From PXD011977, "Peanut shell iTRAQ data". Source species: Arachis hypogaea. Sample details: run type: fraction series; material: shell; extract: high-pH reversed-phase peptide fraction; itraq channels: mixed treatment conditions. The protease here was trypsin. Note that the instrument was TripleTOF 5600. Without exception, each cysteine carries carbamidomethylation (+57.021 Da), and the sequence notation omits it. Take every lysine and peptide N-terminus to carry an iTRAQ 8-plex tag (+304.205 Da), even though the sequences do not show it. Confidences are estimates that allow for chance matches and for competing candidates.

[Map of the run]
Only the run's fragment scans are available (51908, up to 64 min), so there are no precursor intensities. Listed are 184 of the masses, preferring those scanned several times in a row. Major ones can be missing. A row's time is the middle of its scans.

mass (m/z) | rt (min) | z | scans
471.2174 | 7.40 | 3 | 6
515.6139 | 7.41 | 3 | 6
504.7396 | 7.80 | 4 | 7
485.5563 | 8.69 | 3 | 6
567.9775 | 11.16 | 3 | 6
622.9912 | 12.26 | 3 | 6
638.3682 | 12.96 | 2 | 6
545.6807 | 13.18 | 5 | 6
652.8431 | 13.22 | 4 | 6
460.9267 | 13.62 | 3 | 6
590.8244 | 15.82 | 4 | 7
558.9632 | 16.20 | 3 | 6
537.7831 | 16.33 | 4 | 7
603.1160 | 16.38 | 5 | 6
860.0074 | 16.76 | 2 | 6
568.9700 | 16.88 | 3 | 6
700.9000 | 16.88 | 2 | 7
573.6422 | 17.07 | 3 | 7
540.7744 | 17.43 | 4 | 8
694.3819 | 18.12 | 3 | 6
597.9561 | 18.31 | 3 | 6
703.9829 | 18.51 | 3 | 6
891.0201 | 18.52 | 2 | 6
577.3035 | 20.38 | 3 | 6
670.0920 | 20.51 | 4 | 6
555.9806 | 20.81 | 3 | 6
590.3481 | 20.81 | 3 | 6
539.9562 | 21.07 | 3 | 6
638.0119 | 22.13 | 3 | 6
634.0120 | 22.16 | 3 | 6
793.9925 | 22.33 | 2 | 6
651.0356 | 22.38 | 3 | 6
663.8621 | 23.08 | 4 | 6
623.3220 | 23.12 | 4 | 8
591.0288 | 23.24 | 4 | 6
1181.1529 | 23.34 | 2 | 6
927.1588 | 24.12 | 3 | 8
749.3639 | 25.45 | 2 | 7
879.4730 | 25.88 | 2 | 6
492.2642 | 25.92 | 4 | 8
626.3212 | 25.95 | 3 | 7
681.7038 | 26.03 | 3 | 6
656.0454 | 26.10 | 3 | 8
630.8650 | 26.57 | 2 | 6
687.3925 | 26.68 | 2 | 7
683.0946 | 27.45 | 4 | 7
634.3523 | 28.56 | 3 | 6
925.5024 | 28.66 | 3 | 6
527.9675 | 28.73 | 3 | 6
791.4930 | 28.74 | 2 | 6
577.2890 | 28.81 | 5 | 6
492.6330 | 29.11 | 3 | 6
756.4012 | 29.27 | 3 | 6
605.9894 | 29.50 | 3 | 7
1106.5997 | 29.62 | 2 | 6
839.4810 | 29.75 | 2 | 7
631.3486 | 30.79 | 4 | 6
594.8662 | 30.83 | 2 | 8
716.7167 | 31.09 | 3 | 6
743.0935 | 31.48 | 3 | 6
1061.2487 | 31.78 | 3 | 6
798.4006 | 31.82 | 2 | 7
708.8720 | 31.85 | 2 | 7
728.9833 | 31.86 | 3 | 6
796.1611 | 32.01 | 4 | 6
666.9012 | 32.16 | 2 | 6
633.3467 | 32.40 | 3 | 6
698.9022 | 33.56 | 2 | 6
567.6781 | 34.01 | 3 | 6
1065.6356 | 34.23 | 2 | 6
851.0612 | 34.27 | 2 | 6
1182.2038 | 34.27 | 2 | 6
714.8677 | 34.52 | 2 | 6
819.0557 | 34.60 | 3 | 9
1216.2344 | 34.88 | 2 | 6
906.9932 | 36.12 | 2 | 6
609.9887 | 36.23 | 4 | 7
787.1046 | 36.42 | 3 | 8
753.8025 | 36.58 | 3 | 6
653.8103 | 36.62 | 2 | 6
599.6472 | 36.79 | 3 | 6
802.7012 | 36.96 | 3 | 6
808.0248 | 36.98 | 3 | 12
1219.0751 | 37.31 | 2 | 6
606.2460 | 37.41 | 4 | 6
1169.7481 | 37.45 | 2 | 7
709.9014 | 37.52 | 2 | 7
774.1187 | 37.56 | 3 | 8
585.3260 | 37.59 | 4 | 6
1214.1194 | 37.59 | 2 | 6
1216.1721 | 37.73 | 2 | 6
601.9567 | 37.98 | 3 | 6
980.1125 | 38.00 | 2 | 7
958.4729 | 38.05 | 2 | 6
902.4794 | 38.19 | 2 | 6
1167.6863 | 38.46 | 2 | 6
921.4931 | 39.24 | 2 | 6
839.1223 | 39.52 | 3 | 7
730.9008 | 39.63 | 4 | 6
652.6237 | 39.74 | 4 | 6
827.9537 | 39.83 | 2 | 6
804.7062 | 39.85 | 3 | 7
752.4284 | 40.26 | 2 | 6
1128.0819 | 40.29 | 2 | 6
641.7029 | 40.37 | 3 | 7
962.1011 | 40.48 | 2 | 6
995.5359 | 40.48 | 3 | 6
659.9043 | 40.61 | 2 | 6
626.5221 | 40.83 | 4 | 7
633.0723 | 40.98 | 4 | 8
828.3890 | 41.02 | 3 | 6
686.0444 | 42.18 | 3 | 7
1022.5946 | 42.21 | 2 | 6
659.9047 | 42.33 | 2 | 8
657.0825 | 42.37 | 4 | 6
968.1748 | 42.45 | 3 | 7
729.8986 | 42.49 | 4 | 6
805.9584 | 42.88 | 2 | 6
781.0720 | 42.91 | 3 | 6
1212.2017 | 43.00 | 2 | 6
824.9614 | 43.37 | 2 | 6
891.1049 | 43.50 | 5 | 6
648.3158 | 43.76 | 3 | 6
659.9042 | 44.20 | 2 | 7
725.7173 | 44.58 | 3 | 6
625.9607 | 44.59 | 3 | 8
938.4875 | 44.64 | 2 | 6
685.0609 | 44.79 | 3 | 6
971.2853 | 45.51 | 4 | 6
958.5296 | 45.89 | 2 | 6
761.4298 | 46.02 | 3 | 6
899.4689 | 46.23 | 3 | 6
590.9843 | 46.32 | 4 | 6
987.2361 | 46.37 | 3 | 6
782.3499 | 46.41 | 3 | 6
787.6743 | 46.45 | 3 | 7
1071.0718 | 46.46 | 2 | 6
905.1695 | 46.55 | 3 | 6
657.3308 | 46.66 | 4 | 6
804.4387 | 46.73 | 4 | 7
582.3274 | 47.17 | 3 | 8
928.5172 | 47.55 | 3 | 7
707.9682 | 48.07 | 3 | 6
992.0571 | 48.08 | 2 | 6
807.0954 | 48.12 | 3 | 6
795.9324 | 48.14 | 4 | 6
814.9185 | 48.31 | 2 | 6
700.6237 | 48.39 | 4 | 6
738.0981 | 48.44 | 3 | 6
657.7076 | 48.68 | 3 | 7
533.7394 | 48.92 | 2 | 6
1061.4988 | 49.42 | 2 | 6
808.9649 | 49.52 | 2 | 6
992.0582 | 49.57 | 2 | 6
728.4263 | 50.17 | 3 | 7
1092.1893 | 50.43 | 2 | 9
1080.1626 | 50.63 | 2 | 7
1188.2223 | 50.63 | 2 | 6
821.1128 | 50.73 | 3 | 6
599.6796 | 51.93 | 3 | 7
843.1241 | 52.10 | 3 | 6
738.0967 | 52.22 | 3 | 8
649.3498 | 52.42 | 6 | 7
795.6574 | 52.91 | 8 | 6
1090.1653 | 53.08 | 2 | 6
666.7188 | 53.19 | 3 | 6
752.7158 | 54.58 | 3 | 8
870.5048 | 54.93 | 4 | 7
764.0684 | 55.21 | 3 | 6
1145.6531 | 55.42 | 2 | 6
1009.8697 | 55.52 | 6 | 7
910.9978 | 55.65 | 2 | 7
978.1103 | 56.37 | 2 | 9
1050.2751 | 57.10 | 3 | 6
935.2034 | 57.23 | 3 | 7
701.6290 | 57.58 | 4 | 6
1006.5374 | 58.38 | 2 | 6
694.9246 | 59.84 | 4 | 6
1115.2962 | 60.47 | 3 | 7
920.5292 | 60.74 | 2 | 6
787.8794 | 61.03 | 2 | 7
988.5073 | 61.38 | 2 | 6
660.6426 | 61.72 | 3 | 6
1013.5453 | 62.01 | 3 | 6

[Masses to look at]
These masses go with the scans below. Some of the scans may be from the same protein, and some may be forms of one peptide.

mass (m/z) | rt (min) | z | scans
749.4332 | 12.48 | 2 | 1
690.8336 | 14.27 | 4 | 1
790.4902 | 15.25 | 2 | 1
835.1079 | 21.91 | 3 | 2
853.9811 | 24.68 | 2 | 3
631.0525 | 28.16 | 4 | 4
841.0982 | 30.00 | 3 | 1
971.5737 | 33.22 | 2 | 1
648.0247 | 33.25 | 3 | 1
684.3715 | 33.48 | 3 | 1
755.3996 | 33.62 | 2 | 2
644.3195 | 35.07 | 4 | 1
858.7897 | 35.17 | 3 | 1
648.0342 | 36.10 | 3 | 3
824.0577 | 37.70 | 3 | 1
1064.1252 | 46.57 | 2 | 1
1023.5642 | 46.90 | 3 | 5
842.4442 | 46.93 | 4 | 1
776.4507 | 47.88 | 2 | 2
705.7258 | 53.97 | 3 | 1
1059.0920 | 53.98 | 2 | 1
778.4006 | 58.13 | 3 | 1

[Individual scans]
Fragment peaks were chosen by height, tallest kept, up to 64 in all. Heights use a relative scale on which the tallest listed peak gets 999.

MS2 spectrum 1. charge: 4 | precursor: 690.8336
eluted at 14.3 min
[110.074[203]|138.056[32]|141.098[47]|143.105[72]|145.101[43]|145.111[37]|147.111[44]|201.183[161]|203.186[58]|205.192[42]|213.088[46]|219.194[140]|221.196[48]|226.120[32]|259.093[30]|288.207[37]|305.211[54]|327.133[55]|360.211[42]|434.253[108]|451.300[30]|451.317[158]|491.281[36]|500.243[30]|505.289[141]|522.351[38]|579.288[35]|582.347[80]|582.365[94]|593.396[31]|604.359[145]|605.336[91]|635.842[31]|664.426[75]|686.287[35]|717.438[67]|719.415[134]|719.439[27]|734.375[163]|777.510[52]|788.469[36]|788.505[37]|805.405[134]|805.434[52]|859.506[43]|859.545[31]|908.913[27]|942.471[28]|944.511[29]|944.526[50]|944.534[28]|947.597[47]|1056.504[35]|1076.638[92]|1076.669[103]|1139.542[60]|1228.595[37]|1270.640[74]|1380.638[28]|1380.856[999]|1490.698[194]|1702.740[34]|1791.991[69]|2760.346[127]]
Match: WNEAHGGTAFDPDNPQHMK
Assignment confidence: firm
From: NEDD8-activating enzyme E1 catalytic subunit (Ahy_A04g021258, A0A445DJR3)
Labelled peaks:
451.317 → y1 +K
582.365 → y2 +M
719.415 → y3 +H
360.211 → y3^2
944.526 → y5 +PQ
1270.640 → y8 +PDN
635.842 → y8^2
605.336 → b2 +WN
734.375 → b3 +E
805.405 → b4 +A
942.471 → b5 +H
500.243 → b6^2 +G
1056.504 → b7 +G
579.288 → b8^2 +T
1228.595 → b9 +A
1490.698 → b11 +FD
908.913 → b14^2 +PDN
1139.542 → b8-18
2760.346 → precursor
110.074 → imm. H
305.211 → whole tag
Probably mixed in: EAVIAAAK, 2+, precursor 690.93. Ions: b2 505.289, y2 522.351, b3 604.359, y4 664.426, b4 717.438, y5 777.510

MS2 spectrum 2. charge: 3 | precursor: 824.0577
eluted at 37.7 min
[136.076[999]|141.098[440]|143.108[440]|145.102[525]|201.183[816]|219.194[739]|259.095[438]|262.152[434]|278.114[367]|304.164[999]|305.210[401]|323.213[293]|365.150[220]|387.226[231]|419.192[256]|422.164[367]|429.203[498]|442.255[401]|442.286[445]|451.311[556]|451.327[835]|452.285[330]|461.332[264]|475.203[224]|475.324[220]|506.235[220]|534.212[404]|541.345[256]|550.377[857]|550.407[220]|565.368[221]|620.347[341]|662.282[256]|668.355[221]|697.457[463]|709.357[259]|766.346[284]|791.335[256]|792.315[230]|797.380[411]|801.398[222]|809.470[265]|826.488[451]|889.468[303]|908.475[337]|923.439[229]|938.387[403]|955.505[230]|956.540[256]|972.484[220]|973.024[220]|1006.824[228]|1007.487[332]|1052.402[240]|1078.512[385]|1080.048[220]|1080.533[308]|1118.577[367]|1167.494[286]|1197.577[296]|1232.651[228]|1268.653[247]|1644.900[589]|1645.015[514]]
Match: SLDSLSFSYNNFEQDDER
Assignment confidence: tentative
From: Legume lectin domain-containing protein (Ahy_A09g041438, A0A445BCR7), if the peptide is right
Labelled peaks:
304.164 → y2 +ER
419.192 → y3 +D
534.212 → y4 +D
662.282 → y5 +Q
938.387 → y7 +FE
620.347 → b3 +SLD
259.095 → y4-17^2
136.076 → imm. Y

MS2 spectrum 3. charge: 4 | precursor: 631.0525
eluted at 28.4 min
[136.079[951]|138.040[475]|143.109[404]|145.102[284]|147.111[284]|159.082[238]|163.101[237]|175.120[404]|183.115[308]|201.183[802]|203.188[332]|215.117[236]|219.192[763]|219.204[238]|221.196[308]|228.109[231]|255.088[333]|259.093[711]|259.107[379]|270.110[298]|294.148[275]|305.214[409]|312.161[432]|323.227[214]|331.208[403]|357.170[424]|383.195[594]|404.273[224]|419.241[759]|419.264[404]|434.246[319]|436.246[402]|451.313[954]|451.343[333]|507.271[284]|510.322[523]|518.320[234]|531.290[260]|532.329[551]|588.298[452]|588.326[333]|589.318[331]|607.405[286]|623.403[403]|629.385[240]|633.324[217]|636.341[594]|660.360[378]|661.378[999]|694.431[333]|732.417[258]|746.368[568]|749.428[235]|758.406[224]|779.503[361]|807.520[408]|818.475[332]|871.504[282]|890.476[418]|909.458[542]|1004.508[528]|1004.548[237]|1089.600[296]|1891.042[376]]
Match: NIEVEDLGTSSYYSAGAEVGR
Assignment confidence: good
From: Cupin type-2 domain-containing protein (Ahy_A06g027487, A0A445CNY5)
Labelled peaks:
175.120 → y1 +R
331.208 → y3 +VG
531.290 → y5 +AE
746.368 → y8 +SAG
909.458 → y9 +Y
532.329 → b2 +NI
661.378 → b3 +E
1004.508 → b6 +VED
215.117 → y2-17
305.214 → whole tag

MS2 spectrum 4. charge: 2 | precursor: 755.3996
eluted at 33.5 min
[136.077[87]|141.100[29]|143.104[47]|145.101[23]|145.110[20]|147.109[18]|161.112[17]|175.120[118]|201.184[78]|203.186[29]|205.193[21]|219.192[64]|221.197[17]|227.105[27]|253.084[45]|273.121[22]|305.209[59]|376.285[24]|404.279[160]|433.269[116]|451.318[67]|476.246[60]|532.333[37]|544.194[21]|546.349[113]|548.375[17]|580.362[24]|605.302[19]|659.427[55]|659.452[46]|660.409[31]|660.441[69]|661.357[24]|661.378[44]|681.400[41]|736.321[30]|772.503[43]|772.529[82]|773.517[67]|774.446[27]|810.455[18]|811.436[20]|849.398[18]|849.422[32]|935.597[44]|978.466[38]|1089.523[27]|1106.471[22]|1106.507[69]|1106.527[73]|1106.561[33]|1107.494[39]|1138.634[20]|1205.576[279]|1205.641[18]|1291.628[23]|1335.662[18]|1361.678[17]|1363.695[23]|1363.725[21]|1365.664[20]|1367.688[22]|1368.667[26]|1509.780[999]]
Match: VQEIMESVDR
Assignment confidence: firm
From: diaminopimelate decarboxylase (Ahy_B10g105507, A0A444X8L1)
Labelled peaks:
175.120 → y1 +R
476.246 → y4 +SVD
736.321 → y6 +ME
849.422 → y7 +I
978.466 → y8 +E
1106.507 → y9 +Q
404.279 → b1 +V
532.333 → b2 +Q
661.378 → b3 +E
1335.662 → b9
273.121 → y2-17
376.285 → a1
1509.780 → precursor
305.209 → whole tag

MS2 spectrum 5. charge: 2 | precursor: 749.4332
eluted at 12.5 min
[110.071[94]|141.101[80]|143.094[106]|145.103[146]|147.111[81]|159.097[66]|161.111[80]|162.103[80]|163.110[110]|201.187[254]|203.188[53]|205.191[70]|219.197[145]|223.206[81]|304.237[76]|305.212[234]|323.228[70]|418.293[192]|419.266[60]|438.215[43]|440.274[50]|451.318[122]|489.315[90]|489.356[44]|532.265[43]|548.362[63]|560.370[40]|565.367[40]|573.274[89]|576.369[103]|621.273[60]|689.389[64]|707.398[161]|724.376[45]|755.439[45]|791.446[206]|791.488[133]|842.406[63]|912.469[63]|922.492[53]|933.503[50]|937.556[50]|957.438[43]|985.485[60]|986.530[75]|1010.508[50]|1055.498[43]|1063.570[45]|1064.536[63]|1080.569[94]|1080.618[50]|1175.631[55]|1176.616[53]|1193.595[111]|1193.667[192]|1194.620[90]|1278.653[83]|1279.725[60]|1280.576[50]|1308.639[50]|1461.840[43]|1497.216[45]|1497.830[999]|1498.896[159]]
Match: LASMPENK
Assignment confidence: good
From: Cysteine synthase (Ahy_B04g072149, A0A444ZMJ6)
Labelled peaks:
451.318 → y1 +K
565.367 → y2 +N
791.446 → y4 +PE
922.492 → y5 +M
1080.569 → y7 +AS
418.293 → b1 +L
576.369 → b3 +AS
707.398 → b4 +M
933.503 → b6 +PE
532.265 → y7-17^2
689.389 → b4-18
548.362 → a3
305.212 → whole tag

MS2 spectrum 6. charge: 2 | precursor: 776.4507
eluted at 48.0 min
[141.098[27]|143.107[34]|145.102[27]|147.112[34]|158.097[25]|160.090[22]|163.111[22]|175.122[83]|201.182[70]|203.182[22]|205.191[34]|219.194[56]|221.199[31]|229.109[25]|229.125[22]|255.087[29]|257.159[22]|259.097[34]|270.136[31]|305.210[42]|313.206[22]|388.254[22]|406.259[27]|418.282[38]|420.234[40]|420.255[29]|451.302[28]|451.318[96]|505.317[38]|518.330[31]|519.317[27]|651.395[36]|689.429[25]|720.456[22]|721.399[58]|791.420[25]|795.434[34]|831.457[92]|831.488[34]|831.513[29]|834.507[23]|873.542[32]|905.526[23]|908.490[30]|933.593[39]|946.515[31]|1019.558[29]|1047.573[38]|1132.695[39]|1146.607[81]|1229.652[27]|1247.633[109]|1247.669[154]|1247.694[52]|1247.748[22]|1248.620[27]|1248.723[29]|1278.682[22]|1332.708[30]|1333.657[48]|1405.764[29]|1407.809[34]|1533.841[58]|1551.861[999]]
Match: TVTDALEMLVR
Assignment confidence: good
From: glutamate synthase (NADH) (Ahy_A07g034061, A0A445CAS1)
Labelled peaks:
175.122 → y1 +R
831.488 → y7
946.515 → y8 +D
1146.607 → y10 +VT
406.259 → b1 +T
721.399 → b4 +VTD
905.526 → b6 +AL
1278.682 → b9 +EML
257.159 → y2-17
1551.861 → precursor
305.210 → whole tag

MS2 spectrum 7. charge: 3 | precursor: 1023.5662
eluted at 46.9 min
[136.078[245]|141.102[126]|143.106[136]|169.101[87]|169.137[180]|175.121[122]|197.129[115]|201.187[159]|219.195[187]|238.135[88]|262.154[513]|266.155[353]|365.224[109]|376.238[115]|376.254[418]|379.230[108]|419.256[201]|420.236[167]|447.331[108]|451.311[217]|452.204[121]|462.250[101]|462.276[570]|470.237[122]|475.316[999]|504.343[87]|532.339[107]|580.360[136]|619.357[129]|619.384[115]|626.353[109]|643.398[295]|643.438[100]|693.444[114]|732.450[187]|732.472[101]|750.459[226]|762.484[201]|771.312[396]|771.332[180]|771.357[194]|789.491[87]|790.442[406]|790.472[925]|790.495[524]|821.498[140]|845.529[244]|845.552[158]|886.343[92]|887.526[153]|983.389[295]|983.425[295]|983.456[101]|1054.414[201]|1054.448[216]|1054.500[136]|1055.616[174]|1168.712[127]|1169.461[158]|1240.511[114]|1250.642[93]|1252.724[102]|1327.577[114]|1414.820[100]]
Match: NLSLIM(+15.99)EENGVDIADAELAGLEK
Assignment confidence: good
From: Delta-1-pyrroline-5-carboxylate synthase (Ahy_B04g072623, A0A444ZNE3)
Labelled peaks:
451.311 → y1 +K
580.360 → y2 +E
693.444 → y3 +L
750.459 → y4 +G
821.498 → y5 +A
419.256 → b1 +N
532.339 → b2 +L
619.384 → b3 +S
732.450 → b4 +L
845.529 → b5 +I
1250.642 → b8 +M(+15.99)EE
504.343 → a2

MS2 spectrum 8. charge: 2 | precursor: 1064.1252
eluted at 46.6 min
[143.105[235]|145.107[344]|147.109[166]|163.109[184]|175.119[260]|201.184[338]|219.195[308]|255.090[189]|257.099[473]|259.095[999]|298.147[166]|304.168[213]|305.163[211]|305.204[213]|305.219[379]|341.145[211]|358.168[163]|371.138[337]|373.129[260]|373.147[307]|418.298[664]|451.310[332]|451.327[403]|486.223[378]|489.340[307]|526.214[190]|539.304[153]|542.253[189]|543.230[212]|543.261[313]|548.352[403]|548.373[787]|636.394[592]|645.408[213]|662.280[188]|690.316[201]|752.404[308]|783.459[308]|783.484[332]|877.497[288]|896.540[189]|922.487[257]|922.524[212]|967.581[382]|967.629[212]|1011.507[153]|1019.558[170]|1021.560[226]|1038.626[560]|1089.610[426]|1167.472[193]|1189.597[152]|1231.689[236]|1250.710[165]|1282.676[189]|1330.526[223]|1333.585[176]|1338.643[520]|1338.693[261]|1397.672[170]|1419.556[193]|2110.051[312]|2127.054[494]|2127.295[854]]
Match: IAFFIAAPDSEIPK
Assignment confidence: firm
From: Legume lectin domain-containing protein (Ahy_A09g041438, A0A445BCR7)
Labelled peaks:
451.310 → y1 +K
548.373 → y2 +P
1089.610 → y7
1231.689 → y9 +AA
418.298 → b1 +I
489.340 → b2 +A
636.394 → b3 +F
783.459 → b4 +F
896.540 → b5 +I
967.581 → b6 +A
1038.626 → b7 +A
1250.710 → b9 +PD

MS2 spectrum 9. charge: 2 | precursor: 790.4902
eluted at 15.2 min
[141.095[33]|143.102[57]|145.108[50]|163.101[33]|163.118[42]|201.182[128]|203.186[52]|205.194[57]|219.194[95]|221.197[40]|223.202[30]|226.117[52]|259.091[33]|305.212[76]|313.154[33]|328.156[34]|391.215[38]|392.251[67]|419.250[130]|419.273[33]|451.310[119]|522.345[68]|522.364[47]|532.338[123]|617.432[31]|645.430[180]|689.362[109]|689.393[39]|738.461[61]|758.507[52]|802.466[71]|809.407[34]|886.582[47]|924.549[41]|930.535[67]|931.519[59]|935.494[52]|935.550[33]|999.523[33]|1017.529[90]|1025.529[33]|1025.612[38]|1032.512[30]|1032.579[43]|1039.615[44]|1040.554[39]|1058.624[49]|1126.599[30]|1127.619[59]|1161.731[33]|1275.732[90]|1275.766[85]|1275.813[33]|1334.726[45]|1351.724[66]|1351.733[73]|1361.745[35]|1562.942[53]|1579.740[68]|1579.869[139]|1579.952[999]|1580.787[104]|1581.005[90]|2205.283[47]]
Match: NLILQGDAK
Assignment confidence: firm
From: Legume lectin domain-containing protein (Ahy_A09g041438, A0A445BCR7)
Labelled peaks:
451.310 → y1 +K
522.364 → y2 +A
935.550 → y6
1161.731 → y8 +LI
419.250 → b1 +N
532.338 → b2 +L
645.430 → b3 +I
758.507 → b4 +L
886.582 → b5 +Q
1058.624 → b7 +GD
617.432 → a3
305.212 → whole tag

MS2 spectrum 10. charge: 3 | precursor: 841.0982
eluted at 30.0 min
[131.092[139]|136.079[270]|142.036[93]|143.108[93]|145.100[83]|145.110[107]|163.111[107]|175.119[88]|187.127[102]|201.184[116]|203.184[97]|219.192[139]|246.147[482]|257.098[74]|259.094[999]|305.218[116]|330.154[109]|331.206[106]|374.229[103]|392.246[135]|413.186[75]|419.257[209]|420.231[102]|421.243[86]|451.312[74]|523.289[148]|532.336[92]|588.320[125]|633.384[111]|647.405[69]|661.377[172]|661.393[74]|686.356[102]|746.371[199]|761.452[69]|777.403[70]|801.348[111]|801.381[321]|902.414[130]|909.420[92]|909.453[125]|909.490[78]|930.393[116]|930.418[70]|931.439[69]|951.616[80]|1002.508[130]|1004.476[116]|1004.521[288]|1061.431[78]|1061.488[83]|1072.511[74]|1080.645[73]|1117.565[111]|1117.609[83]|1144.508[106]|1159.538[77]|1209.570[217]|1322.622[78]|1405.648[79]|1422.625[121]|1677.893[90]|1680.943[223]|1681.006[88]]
The same neutral mass as scan 3, in a different charge state, but 2 min later. Recurring here: scan 3's b2, b3, b6, y1, y3, y8 and y9.
Match: NIEVEDLGTSSYYSAGAEVGR
Assignment confidence: firm
From: Cupin type-2 domain-containing protein (Ahy_A06g027487, A0A445CNY5)
Labelled peaks:
175.119 → y1 +R
331.206 → y3 +VG
588.320 → y6 +GAE
746.371 → y8 +SA
909.453 → y9 +Y
1072.511 → y10 +Y
1159.538 → y11 +S
419.257 → b1 +N
532.336 → b2 +I
661.377 → b3 +E
1004.521 → b6 +VED
1117.609 → b7 +L
633.384 → a3

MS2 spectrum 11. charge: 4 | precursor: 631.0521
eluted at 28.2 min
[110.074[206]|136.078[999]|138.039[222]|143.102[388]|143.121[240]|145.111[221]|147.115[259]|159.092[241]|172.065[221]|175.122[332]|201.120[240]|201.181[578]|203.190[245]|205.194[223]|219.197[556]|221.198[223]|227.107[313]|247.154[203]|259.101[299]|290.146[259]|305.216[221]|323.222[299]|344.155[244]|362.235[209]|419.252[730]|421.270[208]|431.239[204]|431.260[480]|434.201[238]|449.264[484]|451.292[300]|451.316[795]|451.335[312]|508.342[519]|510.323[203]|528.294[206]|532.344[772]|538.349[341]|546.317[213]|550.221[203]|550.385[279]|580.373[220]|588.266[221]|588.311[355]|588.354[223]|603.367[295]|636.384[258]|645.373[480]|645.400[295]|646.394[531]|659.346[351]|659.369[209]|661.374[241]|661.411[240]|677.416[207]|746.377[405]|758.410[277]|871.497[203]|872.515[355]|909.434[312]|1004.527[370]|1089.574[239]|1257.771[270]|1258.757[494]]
The same precursor as scan 3 and at about the same time. The peaks in common include that scan's b3, b6 and y8.
Match: NIEVEDLGTSSYYSAGAEVGR
Assignment confidence: good
From: Cupin type-2 domain-containing protein (Ahy_A06g027487, A0A445CNY5)
Labelled peaks:
588.311 → y6
659.346 → y7 +A
746.377 → y8 +S
909.434 → y9 +Y
419.252 → b1 +N
532.344 → b2 +I
661.374 → b3 +E
1004.527 → b6 +VED
871.497 → b5-18
136.078 → imm. Y

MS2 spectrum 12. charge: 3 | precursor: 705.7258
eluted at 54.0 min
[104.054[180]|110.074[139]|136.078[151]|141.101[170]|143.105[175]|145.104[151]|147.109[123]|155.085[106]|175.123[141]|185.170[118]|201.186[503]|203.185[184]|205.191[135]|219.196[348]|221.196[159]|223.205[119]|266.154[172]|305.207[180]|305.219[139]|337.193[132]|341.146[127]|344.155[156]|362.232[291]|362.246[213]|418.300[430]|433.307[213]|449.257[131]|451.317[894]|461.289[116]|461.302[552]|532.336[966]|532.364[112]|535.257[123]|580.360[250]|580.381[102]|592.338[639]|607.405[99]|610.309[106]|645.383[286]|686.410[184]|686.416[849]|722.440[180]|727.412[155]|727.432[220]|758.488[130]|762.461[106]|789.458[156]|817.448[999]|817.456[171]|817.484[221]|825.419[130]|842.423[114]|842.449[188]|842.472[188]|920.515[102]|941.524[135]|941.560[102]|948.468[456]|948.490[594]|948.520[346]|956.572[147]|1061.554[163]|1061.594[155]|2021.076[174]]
Match: LNPGMMLLVDFEK
Assignment confidence: firm
From: glutamate synthase (NADH) (Ahy_A07g034061, A0A445CAS1)
Labelled peaks:
451.317 → y1 +K
580.360 → y2 +E
727.432 → y3 +F
842.449 → y4 +D
941.524 → y5 +V
418.300 → b1 +L
532.336 → b2 +N
686.416 → b4 +PG
817.456 → b5 +M
948.490 → b6 +M
1061.594 → b7 +L
433.307 → y1-18
825.419 → y4-17
789.458 → a5
104.054 → imm. M

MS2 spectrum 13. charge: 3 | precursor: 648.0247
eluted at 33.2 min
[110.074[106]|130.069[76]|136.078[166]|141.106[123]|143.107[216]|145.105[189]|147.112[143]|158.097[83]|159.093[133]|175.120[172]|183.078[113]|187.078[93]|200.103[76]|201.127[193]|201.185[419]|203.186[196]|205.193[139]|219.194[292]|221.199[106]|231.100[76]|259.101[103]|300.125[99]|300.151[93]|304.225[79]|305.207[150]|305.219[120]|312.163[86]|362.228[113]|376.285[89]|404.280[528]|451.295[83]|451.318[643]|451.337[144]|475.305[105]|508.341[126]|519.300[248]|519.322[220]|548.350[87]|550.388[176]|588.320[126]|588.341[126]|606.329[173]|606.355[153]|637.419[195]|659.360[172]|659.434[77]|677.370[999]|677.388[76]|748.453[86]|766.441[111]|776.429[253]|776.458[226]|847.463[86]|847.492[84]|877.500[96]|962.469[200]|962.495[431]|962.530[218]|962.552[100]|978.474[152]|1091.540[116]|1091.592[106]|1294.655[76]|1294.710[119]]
Match: VDSAVADLTESVK
Assignment confidence: firm
From: NADPH--cytochrome P450 reductase (Ahy_A07g033371, A0A445C920)
Labelled peaks:
451.318 → y1 +K
550.388 → y2 +V
637.419 → y3 +S
404.280 → b1 +V
519.300 → b2 +D
606.329 → b3 +S
677.370 → b4 +A
776.458 → b5 +V
847.492 → b6 +A
962.495 → b7 +D
748.453 → y4-18
588.320 → b3-18
659.360 → b4-18
376.285 → a1

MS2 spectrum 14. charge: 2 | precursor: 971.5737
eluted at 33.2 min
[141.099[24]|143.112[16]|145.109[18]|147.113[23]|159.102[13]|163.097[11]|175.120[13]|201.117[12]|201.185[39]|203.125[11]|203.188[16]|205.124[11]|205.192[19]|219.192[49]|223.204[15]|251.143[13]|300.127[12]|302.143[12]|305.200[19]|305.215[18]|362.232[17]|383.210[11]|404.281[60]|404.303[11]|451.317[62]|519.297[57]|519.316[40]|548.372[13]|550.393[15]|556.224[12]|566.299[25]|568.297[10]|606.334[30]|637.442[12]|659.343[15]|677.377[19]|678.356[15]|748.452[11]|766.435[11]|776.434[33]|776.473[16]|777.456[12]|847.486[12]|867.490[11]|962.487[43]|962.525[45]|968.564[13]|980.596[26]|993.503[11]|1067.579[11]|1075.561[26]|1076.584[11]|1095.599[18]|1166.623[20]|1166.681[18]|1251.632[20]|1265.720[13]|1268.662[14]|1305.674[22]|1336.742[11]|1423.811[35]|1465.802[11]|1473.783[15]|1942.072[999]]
Same neutral mass as scan 13, in a different charge state and at about the same time. Recurring here: that scan's b1, b3, b4, b6, y1 and y2.
Match: VDSAVADLTESVK
Assignment confidence: firm
From: NADPH--cytochrome P450 reductase (Ahy_A07g033371, A0A445C920)
Labelled peaks:
451.317 → y1 +K
550.393 → y2 +V
980.596 → y6
1095.599 → y7 +D
1265.720 → y9 +VA
1336.742 → y10 +A
1423.811 → y11 +S
404.281 → b1 +V
519.316 → b2 +D
606.334 → b3 +S
677.377 → b4 +A
776.434 → b5 +V
847.486 → b6 +A
962.525 → b7 +D
1305.674 → b10 +LTE
748.452 → y4-18
1473.783 → b12-18
305.215 → whole tag

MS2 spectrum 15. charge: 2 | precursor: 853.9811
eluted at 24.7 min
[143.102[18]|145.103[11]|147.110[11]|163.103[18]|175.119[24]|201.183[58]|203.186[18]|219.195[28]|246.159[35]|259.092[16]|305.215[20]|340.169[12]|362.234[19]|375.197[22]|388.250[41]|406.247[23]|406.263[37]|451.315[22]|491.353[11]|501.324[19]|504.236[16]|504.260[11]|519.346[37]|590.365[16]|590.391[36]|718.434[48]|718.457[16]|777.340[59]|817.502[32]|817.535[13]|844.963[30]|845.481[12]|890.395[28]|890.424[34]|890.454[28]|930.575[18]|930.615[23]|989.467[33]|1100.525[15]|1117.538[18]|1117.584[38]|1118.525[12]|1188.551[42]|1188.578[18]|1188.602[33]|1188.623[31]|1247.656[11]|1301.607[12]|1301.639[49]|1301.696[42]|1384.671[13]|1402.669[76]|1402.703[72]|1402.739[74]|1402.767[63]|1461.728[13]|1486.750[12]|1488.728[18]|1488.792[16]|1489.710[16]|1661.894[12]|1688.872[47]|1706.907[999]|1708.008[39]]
Match: TLAQVIGSEEEAR
Assignment confidence: firm
From: MORF/ORRM1/DAG-like MORF domain-containing protein (Ahy_A07g037277, A0A445CIC1)
Labelled peaks:
175.119 → y1 +R
246.159 → y2 +A
375.197 → y3 +E
504.236 → y4 +E
777.340 → y7 +GSE
890.424 → y8 +I
1117.538 → y10 +QV
1188.578 → y11 +A
406.263 → b1 +T
519.346 → b2 +L
590.391 → b3 +A
718.434 → b4 +Q
817.502 → b5 +V
930.575 → b6 +I
1100.525 → y10-17
501.324 → b2-18
491.353 → a2
844.963 → precursor-18^2
305.215 → whole tag

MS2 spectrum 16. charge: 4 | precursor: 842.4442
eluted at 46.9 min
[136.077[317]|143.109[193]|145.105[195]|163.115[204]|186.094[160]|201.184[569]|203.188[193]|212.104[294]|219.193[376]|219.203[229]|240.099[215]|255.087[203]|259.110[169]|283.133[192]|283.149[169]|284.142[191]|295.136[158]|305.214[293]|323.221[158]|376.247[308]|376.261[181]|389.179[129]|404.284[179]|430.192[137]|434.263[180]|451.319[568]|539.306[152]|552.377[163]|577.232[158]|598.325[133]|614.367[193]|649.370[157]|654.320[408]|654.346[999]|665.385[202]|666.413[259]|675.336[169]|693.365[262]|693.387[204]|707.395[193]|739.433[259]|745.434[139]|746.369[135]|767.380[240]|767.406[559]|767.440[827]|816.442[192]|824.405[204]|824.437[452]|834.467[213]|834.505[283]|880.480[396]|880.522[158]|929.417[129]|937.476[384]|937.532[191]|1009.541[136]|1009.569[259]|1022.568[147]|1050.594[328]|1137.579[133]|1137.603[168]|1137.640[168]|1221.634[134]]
Match: AYDLLEQTPNAFM(+15.99)LQQFSNPANTK with an M+1 precursor
Assignment confidence: tentative
Other possibilities: AYDLLEQTPN(+0.98)AFM(+15.99)LQQFSNPANTK (speculative); AYDLLEQTPNAFM(+15.99)LQQFSN(+0.98)PANTK (speculative)
From: Cysteine synthase (Ahy_B04g072149, A0A444ZMJ6), if the peptide is right
Labelled peaks (top candidate):
451.319 → y1 +K
552.377 → y2 +T
666.413 → y3 +N
834.505 → y5 +PA
376.247 → b1 +A
539.306 → b2 +Y
654.346 → b3 +D
880.522 → b5 +LL
1009.541 → b6 +E
1137.603 → b7 +Q
649.370 → y3-17
767.406 → y11-18^2
1221.634 → b8-17
136.077 → imm. Y
305.214 → whole tag

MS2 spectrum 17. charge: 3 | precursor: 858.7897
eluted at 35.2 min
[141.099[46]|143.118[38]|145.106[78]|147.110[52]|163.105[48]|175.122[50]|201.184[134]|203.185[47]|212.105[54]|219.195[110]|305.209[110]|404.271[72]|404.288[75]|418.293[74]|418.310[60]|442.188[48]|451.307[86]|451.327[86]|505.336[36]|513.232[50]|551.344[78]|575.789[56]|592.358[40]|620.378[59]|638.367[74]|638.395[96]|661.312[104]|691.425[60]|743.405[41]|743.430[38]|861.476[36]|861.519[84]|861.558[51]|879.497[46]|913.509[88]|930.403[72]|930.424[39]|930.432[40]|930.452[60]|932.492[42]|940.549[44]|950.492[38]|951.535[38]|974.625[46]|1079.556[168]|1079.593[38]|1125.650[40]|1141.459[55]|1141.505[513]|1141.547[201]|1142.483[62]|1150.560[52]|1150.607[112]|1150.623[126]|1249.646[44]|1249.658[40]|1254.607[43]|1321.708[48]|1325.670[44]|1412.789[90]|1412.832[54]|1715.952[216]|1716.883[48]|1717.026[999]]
Match: VFSPGSAEAVALPNPGDYHWR
Assignment confidence: firm
From: glutamate synthase (NADH) (Ahy_A07g034061, A0A445CAS1)
Labelled peaks:
175.122 → y1 +R
661.312 → y4 +YHW
930.424 → y7 +PGD
1141.505 → y9 +PN
1254.607 → y10 +L
404.288 → b1 +V
551.344 → b2 +F
879.497 → b6
1079.556 → b8 +AE
1150.607 → b9 +A
1249.658 → b10 +V
620.378 → b3-18
861.476 → b6-18
513.232 → internal-PGSAEA

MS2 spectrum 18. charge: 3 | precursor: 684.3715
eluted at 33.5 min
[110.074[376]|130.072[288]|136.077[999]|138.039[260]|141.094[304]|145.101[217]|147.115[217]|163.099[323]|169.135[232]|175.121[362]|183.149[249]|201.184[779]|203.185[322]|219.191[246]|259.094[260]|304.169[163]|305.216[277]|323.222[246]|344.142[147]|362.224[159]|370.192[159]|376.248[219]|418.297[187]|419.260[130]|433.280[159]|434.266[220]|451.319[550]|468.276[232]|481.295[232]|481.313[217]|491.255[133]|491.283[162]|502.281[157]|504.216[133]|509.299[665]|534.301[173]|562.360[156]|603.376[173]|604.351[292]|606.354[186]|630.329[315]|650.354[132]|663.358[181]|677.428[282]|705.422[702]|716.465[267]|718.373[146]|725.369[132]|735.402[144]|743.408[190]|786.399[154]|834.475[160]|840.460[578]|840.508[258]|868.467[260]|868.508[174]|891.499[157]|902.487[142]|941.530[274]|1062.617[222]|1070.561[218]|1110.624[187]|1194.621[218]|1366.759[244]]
Match: GFPVYIETPIQNVNR
Assignment confidence: firm
From: a variant or close relative of glutamate synthase (NADH) (Ahy_A07g034061, A0A445CAS1)
Labelled peaks:
175.121 → y1 +R
502.281 → y4 +NVN
630.329 → y5 +Q
743.408 → y6 +I
840.460 → y7 +P
941.530 → y8 +T
1070.561 → y9 +E
509.299 → b2 +GF
606.354 → b3 +P
705.422 → b4 +V
1110.624 → b7 +YIE
491.283 → b2-18
481.313 → a2
677.428 → a4
136.077 → imm. Y

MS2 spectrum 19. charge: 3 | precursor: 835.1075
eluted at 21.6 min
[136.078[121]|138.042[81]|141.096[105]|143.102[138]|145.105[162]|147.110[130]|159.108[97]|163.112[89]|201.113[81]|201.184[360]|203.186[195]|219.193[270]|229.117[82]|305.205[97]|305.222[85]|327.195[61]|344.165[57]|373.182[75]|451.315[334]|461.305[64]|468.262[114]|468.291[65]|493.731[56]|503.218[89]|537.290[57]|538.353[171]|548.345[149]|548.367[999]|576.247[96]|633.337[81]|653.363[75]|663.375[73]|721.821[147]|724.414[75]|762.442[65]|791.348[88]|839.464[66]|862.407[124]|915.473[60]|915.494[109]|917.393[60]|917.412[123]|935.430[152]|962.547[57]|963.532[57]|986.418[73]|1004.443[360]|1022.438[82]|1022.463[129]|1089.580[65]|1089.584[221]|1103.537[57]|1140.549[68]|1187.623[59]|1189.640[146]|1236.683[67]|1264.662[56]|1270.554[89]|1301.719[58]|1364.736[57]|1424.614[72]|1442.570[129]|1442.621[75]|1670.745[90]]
Match: MRPPEYWVEDDGSVSK
Assignment confidence: good
From: diaminopimelate decarboxylase (Ahy_B10g105507, A0A444X8L1)
Labelled peaks:
451.315 → y1 +K
538.353 → y2 +S
1140.549 → y8
915.494 → b5
1264.662 → b7 +YW
136.078 → imm. Y

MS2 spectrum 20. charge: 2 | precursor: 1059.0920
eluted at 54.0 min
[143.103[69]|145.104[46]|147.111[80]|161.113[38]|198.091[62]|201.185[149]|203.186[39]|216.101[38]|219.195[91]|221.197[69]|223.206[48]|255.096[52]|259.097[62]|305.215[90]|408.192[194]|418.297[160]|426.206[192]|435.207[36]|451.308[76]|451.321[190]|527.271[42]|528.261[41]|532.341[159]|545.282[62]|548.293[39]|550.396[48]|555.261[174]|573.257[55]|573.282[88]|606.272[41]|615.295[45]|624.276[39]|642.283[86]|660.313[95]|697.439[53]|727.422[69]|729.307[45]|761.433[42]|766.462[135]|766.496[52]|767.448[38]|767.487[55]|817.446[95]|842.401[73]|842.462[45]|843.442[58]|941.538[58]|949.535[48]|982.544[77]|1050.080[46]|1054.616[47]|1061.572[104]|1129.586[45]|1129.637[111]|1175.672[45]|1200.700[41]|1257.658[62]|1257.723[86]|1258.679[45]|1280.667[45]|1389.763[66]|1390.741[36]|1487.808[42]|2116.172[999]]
Match: LNPGMMLLVDFEK with an M+2 precursor
Assignment confidence: firm
From: glutamate synthase (NADH) (Ahy_A07g034061, A0A445CAS1)
Labelled peaks:
451.321 → y1 +K
727.422 → y3 +FE
842.462 → y4 +D
941.538 → y5 +V
1054.616 → y6 +L
418.297 → b1 +L
532.341 → b2 +N
817.446 → b5 +PGM
1061.572 → b7 +ML
305.215 → whole tag

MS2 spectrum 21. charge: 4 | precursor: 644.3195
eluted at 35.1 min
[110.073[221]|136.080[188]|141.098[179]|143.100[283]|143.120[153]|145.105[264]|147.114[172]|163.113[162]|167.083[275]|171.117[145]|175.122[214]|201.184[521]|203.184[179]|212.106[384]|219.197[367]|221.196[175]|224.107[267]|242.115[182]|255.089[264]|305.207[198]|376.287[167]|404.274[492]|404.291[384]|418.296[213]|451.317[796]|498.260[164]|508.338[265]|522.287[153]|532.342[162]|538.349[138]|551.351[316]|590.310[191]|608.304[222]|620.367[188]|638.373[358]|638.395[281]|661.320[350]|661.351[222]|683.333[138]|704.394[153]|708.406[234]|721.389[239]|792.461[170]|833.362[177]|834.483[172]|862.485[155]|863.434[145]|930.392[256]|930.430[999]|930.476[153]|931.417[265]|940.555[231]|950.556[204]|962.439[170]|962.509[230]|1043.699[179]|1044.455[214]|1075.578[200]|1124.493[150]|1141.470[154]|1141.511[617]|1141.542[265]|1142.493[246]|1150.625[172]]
The same neutral mass as scan 17, in a different charge state and at about the same time. Shared peaks include scan 17's b2, b9, y1, y4, y7 and y9.
Match: VFSPGSAEAVALPNPGDYHWR
Assignment confidence: firm
From: glutamate synthase (NADH) (Ahy_A07g034061, A0A445CAS1)
Labelled peaks:
175.122 → y1 +R
498.260 → y3 +HW
661.320 → y4 +Y
833.362 → y6 +GD
930.430 → y7 +P
1044.455 → y8 +N
1141.511 → y9 +P
404.274 → b1 +V
551.351 → b2 +F
638.373 → b3 +S
792.461 → b5 +PG
1150.625 → b9
1124.493 → y9-17
620.367 → b3-18
376.287 → a1
242.115 → internal-SPG
110.073 → imm. H

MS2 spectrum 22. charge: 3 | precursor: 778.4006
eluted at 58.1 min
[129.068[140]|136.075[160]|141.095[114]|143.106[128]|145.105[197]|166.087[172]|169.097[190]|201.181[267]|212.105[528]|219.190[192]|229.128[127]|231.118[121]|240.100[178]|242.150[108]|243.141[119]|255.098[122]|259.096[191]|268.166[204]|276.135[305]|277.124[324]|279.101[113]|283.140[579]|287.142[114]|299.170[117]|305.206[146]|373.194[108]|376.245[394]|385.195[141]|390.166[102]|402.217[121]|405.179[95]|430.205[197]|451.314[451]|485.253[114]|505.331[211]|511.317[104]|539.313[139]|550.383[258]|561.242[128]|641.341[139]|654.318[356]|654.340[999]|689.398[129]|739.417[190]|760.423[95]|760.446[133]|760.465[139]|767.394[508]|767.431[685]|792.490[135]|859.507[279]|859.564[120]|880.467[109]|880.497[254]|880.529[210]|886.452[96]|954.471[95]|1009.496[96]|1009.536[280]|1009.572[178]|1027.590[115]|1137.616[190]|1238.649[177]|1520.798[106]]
Match: AYDLLEQTPNAFMLQQF
Assignment confidence: firm
From: Cysteine synthase (Ahy_B04g072149, A0A444ZMJ6)
Labelled peaks:
166.087 → y1 +F
376.245 → b1 +A
539.313 → b2 +Y
654.340 → b3 +D
767.431 → b4 +L
880.497 → b5 +L
1009.536 → b6 +E
1137.616 → b7 +Q
1238.649 → b8 +T
1520.798 → b11 +PNA
276.135 → y2-18
277.124 → y2-17
405.179 → y3-17
511.317 → a2
283.140 → internal-PNA
430.205 → internal-PNAF
136.075 → imm. Y

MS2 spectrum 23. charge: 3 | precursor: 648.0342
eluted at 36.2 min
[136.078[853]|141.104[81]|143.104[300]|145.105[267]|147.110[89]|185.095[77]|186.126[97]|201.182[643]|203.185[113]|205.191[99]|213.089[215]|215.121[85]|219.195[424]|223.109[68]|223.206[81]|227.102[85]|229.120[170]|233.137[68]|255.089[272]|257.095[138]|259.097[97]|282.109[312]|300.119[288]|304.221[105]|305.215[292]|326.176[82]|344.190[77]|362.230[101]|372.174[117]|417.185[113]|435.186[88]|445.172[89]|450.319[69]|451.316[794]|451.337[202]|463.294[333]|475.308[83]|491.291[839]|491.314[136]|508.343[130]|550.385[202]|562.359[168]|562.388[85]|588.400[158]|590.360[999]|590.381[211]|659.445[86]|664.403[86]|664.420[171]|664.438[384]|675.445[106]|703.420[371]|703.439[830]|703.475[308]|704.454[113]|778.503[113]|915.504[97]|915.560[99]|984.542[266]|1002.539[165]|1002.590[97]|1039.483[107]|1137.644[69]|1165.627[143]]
Match: WVLPDSYLNVK
Assignment confidence: firm
From: MORF/ORRM1/DAG-like MORF domain-containing protein (Ahy_A07g037277, A0A445CIC1)
Labelled peaks:
451.316 → y1 +K
550.385 → y2 +V
664.438 → y3 +N
491.291 → b1 +W
590.360 → b2 +V
703.439 → b3 +L
1002.539 → b6 +PDS
1165.627 → b7 +Y
984.542 → b6-18
463.294 → a1
562.359 → a2
675.445 → a3
282.109 → internal-PDS-18
300.119 → internal-PDS
136.078 → imm. Y
305.215 → whole tag

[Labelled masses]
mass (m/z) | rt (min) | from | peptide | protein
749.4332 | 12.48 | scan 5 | LASMPENK | Cysteine synthase (A0A444ZMJ6)
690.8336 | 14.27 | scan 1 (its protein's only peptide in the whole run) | WNEAHGGTAFDPDNPQHMK | NEDD8-activating enzyme E1 catalytic subunit (A0A445DJR3) (rests on one peptide)
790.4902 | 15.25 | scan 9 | NLILQGDAK | Legume lectin domain-containing protein (A0A445BCR7)
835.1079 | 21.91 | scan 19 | MRPPEYWVEDDGSVSK | diaminopimelate decarboxylase (A0A444X8L1)
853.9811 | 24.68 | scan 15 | TLAQVIGSEEEAR | MORF/ORRM1/DAG-like MORF domain-containing protein (A0A445CIC1)
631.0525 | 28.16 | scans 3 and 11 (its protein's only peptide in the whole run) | NIEVEDLGTSSYYSAGAEVGR | Cupin type-2 domain-containing protein (A0A445CNY5) (rests on one peptide)
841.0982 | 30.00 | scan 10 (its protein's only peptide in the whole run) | NIEVEDLGTSSYYSAGAEVGR | Cupin type-2 domain-containing protein (A0A445CNY5) (rests on one peptide)
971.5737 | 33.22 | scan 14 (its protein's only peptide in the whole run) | VDSAVADLTESVK | NADPH--cytochrome P450 reductase (A0A445C920) (rests on one peptide)
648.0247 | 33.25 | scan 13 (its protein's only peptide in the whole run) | VDSAVADLTESVK | NADPH--cytochrome P450 reductase (A0A445C920) (rests on one peptide)
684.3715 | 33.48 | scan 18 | GFPVYIETPIQNVNR | a variant or close relative of glutamate synthase (NADH) (A0A445CAS1)
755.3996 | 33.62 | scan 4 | VQEIMESVDR | diaminopimelate decarboxylase (A0A444X8L1)
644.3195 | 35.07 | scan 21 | VFSPGSAEAVALPNPGDYHWR | glutamate synthase (NADH) (A0A445CAS1)
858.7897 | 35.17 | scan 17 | VFSPGSAEAVALPNPGDYHWR | glutamate synthase (NADH) (A0A445CAS1)
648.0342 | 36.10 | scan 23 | WVLPDSYLNVK | MORF/ORRM1/DAG-like MORF domain-containing protein (A0A445CIC1)
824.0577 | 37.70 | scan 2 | SLDSLSFSYNNFEQDDER (uncertain) | Legume lectin domain-containing protein (A0A445BCR7), if the peptide is right
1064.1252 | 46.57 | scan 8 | IAFFIAAPDSEIPK | Legume lectin domain-containing protein (A0A445BCR7)
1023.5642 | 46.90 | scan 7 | NLSLIM(+15.99)EENGVDIADAELAGLEK | Delta-1-pyrroline-5-carboxylate synthase (A0A444ZNE3)
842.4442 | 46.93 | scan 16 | AYDLLEQTPNAFM(+15.99)LQQFSNPANTK with an M+1 precursor (uncertain) | Cysteine synthase (A0A444ZMJ6), if the peptide is right
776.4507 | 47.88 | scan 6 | TVTDALEMLVR | glutamate synthase (NADH) (A0A445CAS1)
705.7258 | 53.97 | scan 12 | LNPGMMLLVDFEK | glutamate synthase (NADH) (A0A445CAS1)
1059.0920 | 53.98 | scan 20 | LNPGMMLLVDFEK with an M+2 precursor | glutamate synthase (NADH) (A0A445CAS1)
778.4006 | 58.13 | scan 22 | AYDLLEQTPNAFMLQQF | Cysteine synthase (A0A444ZMJ6)

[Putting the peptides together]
- Scans 4 and 19: 2 peptides of diaminopimelate decarboxylase (Ahy_B10g105507, A0A444X8L1). These scans cover residues 85-94 and 458-473 of its 490 residues.
- Scans 5 and 22: 2 peptides of Cysteine synthase (Ahy_B04g072149, A0A444ZMJ6). These scans cover residues 187-203 and 339-346 of its 383 residues. Scan 16 may belong here too.
- Scans 6, 12, 17, 18, 20 and 21: 4 peptides of glutamate synthase (NADH) (Ahy_A07g034061, A0A445CAS1) or of its close relatives.
- Scans 8 and 9: 2 peptides of Legume lectin domain-containing protein (Ahy_A09g041438, A0A445BCR7). These scans cover residues 45-53 and 117-130 of its 281 residues. Scan 2 may belong here too.
- Scans 15 and 23: 2 peptides of MORF/ORRM1/DAG-like MORF domain-containing protein (Ahy_A07g037277, A0A445CIC1). These scans cover residues 125-137 and 171-181 of its 441 residues.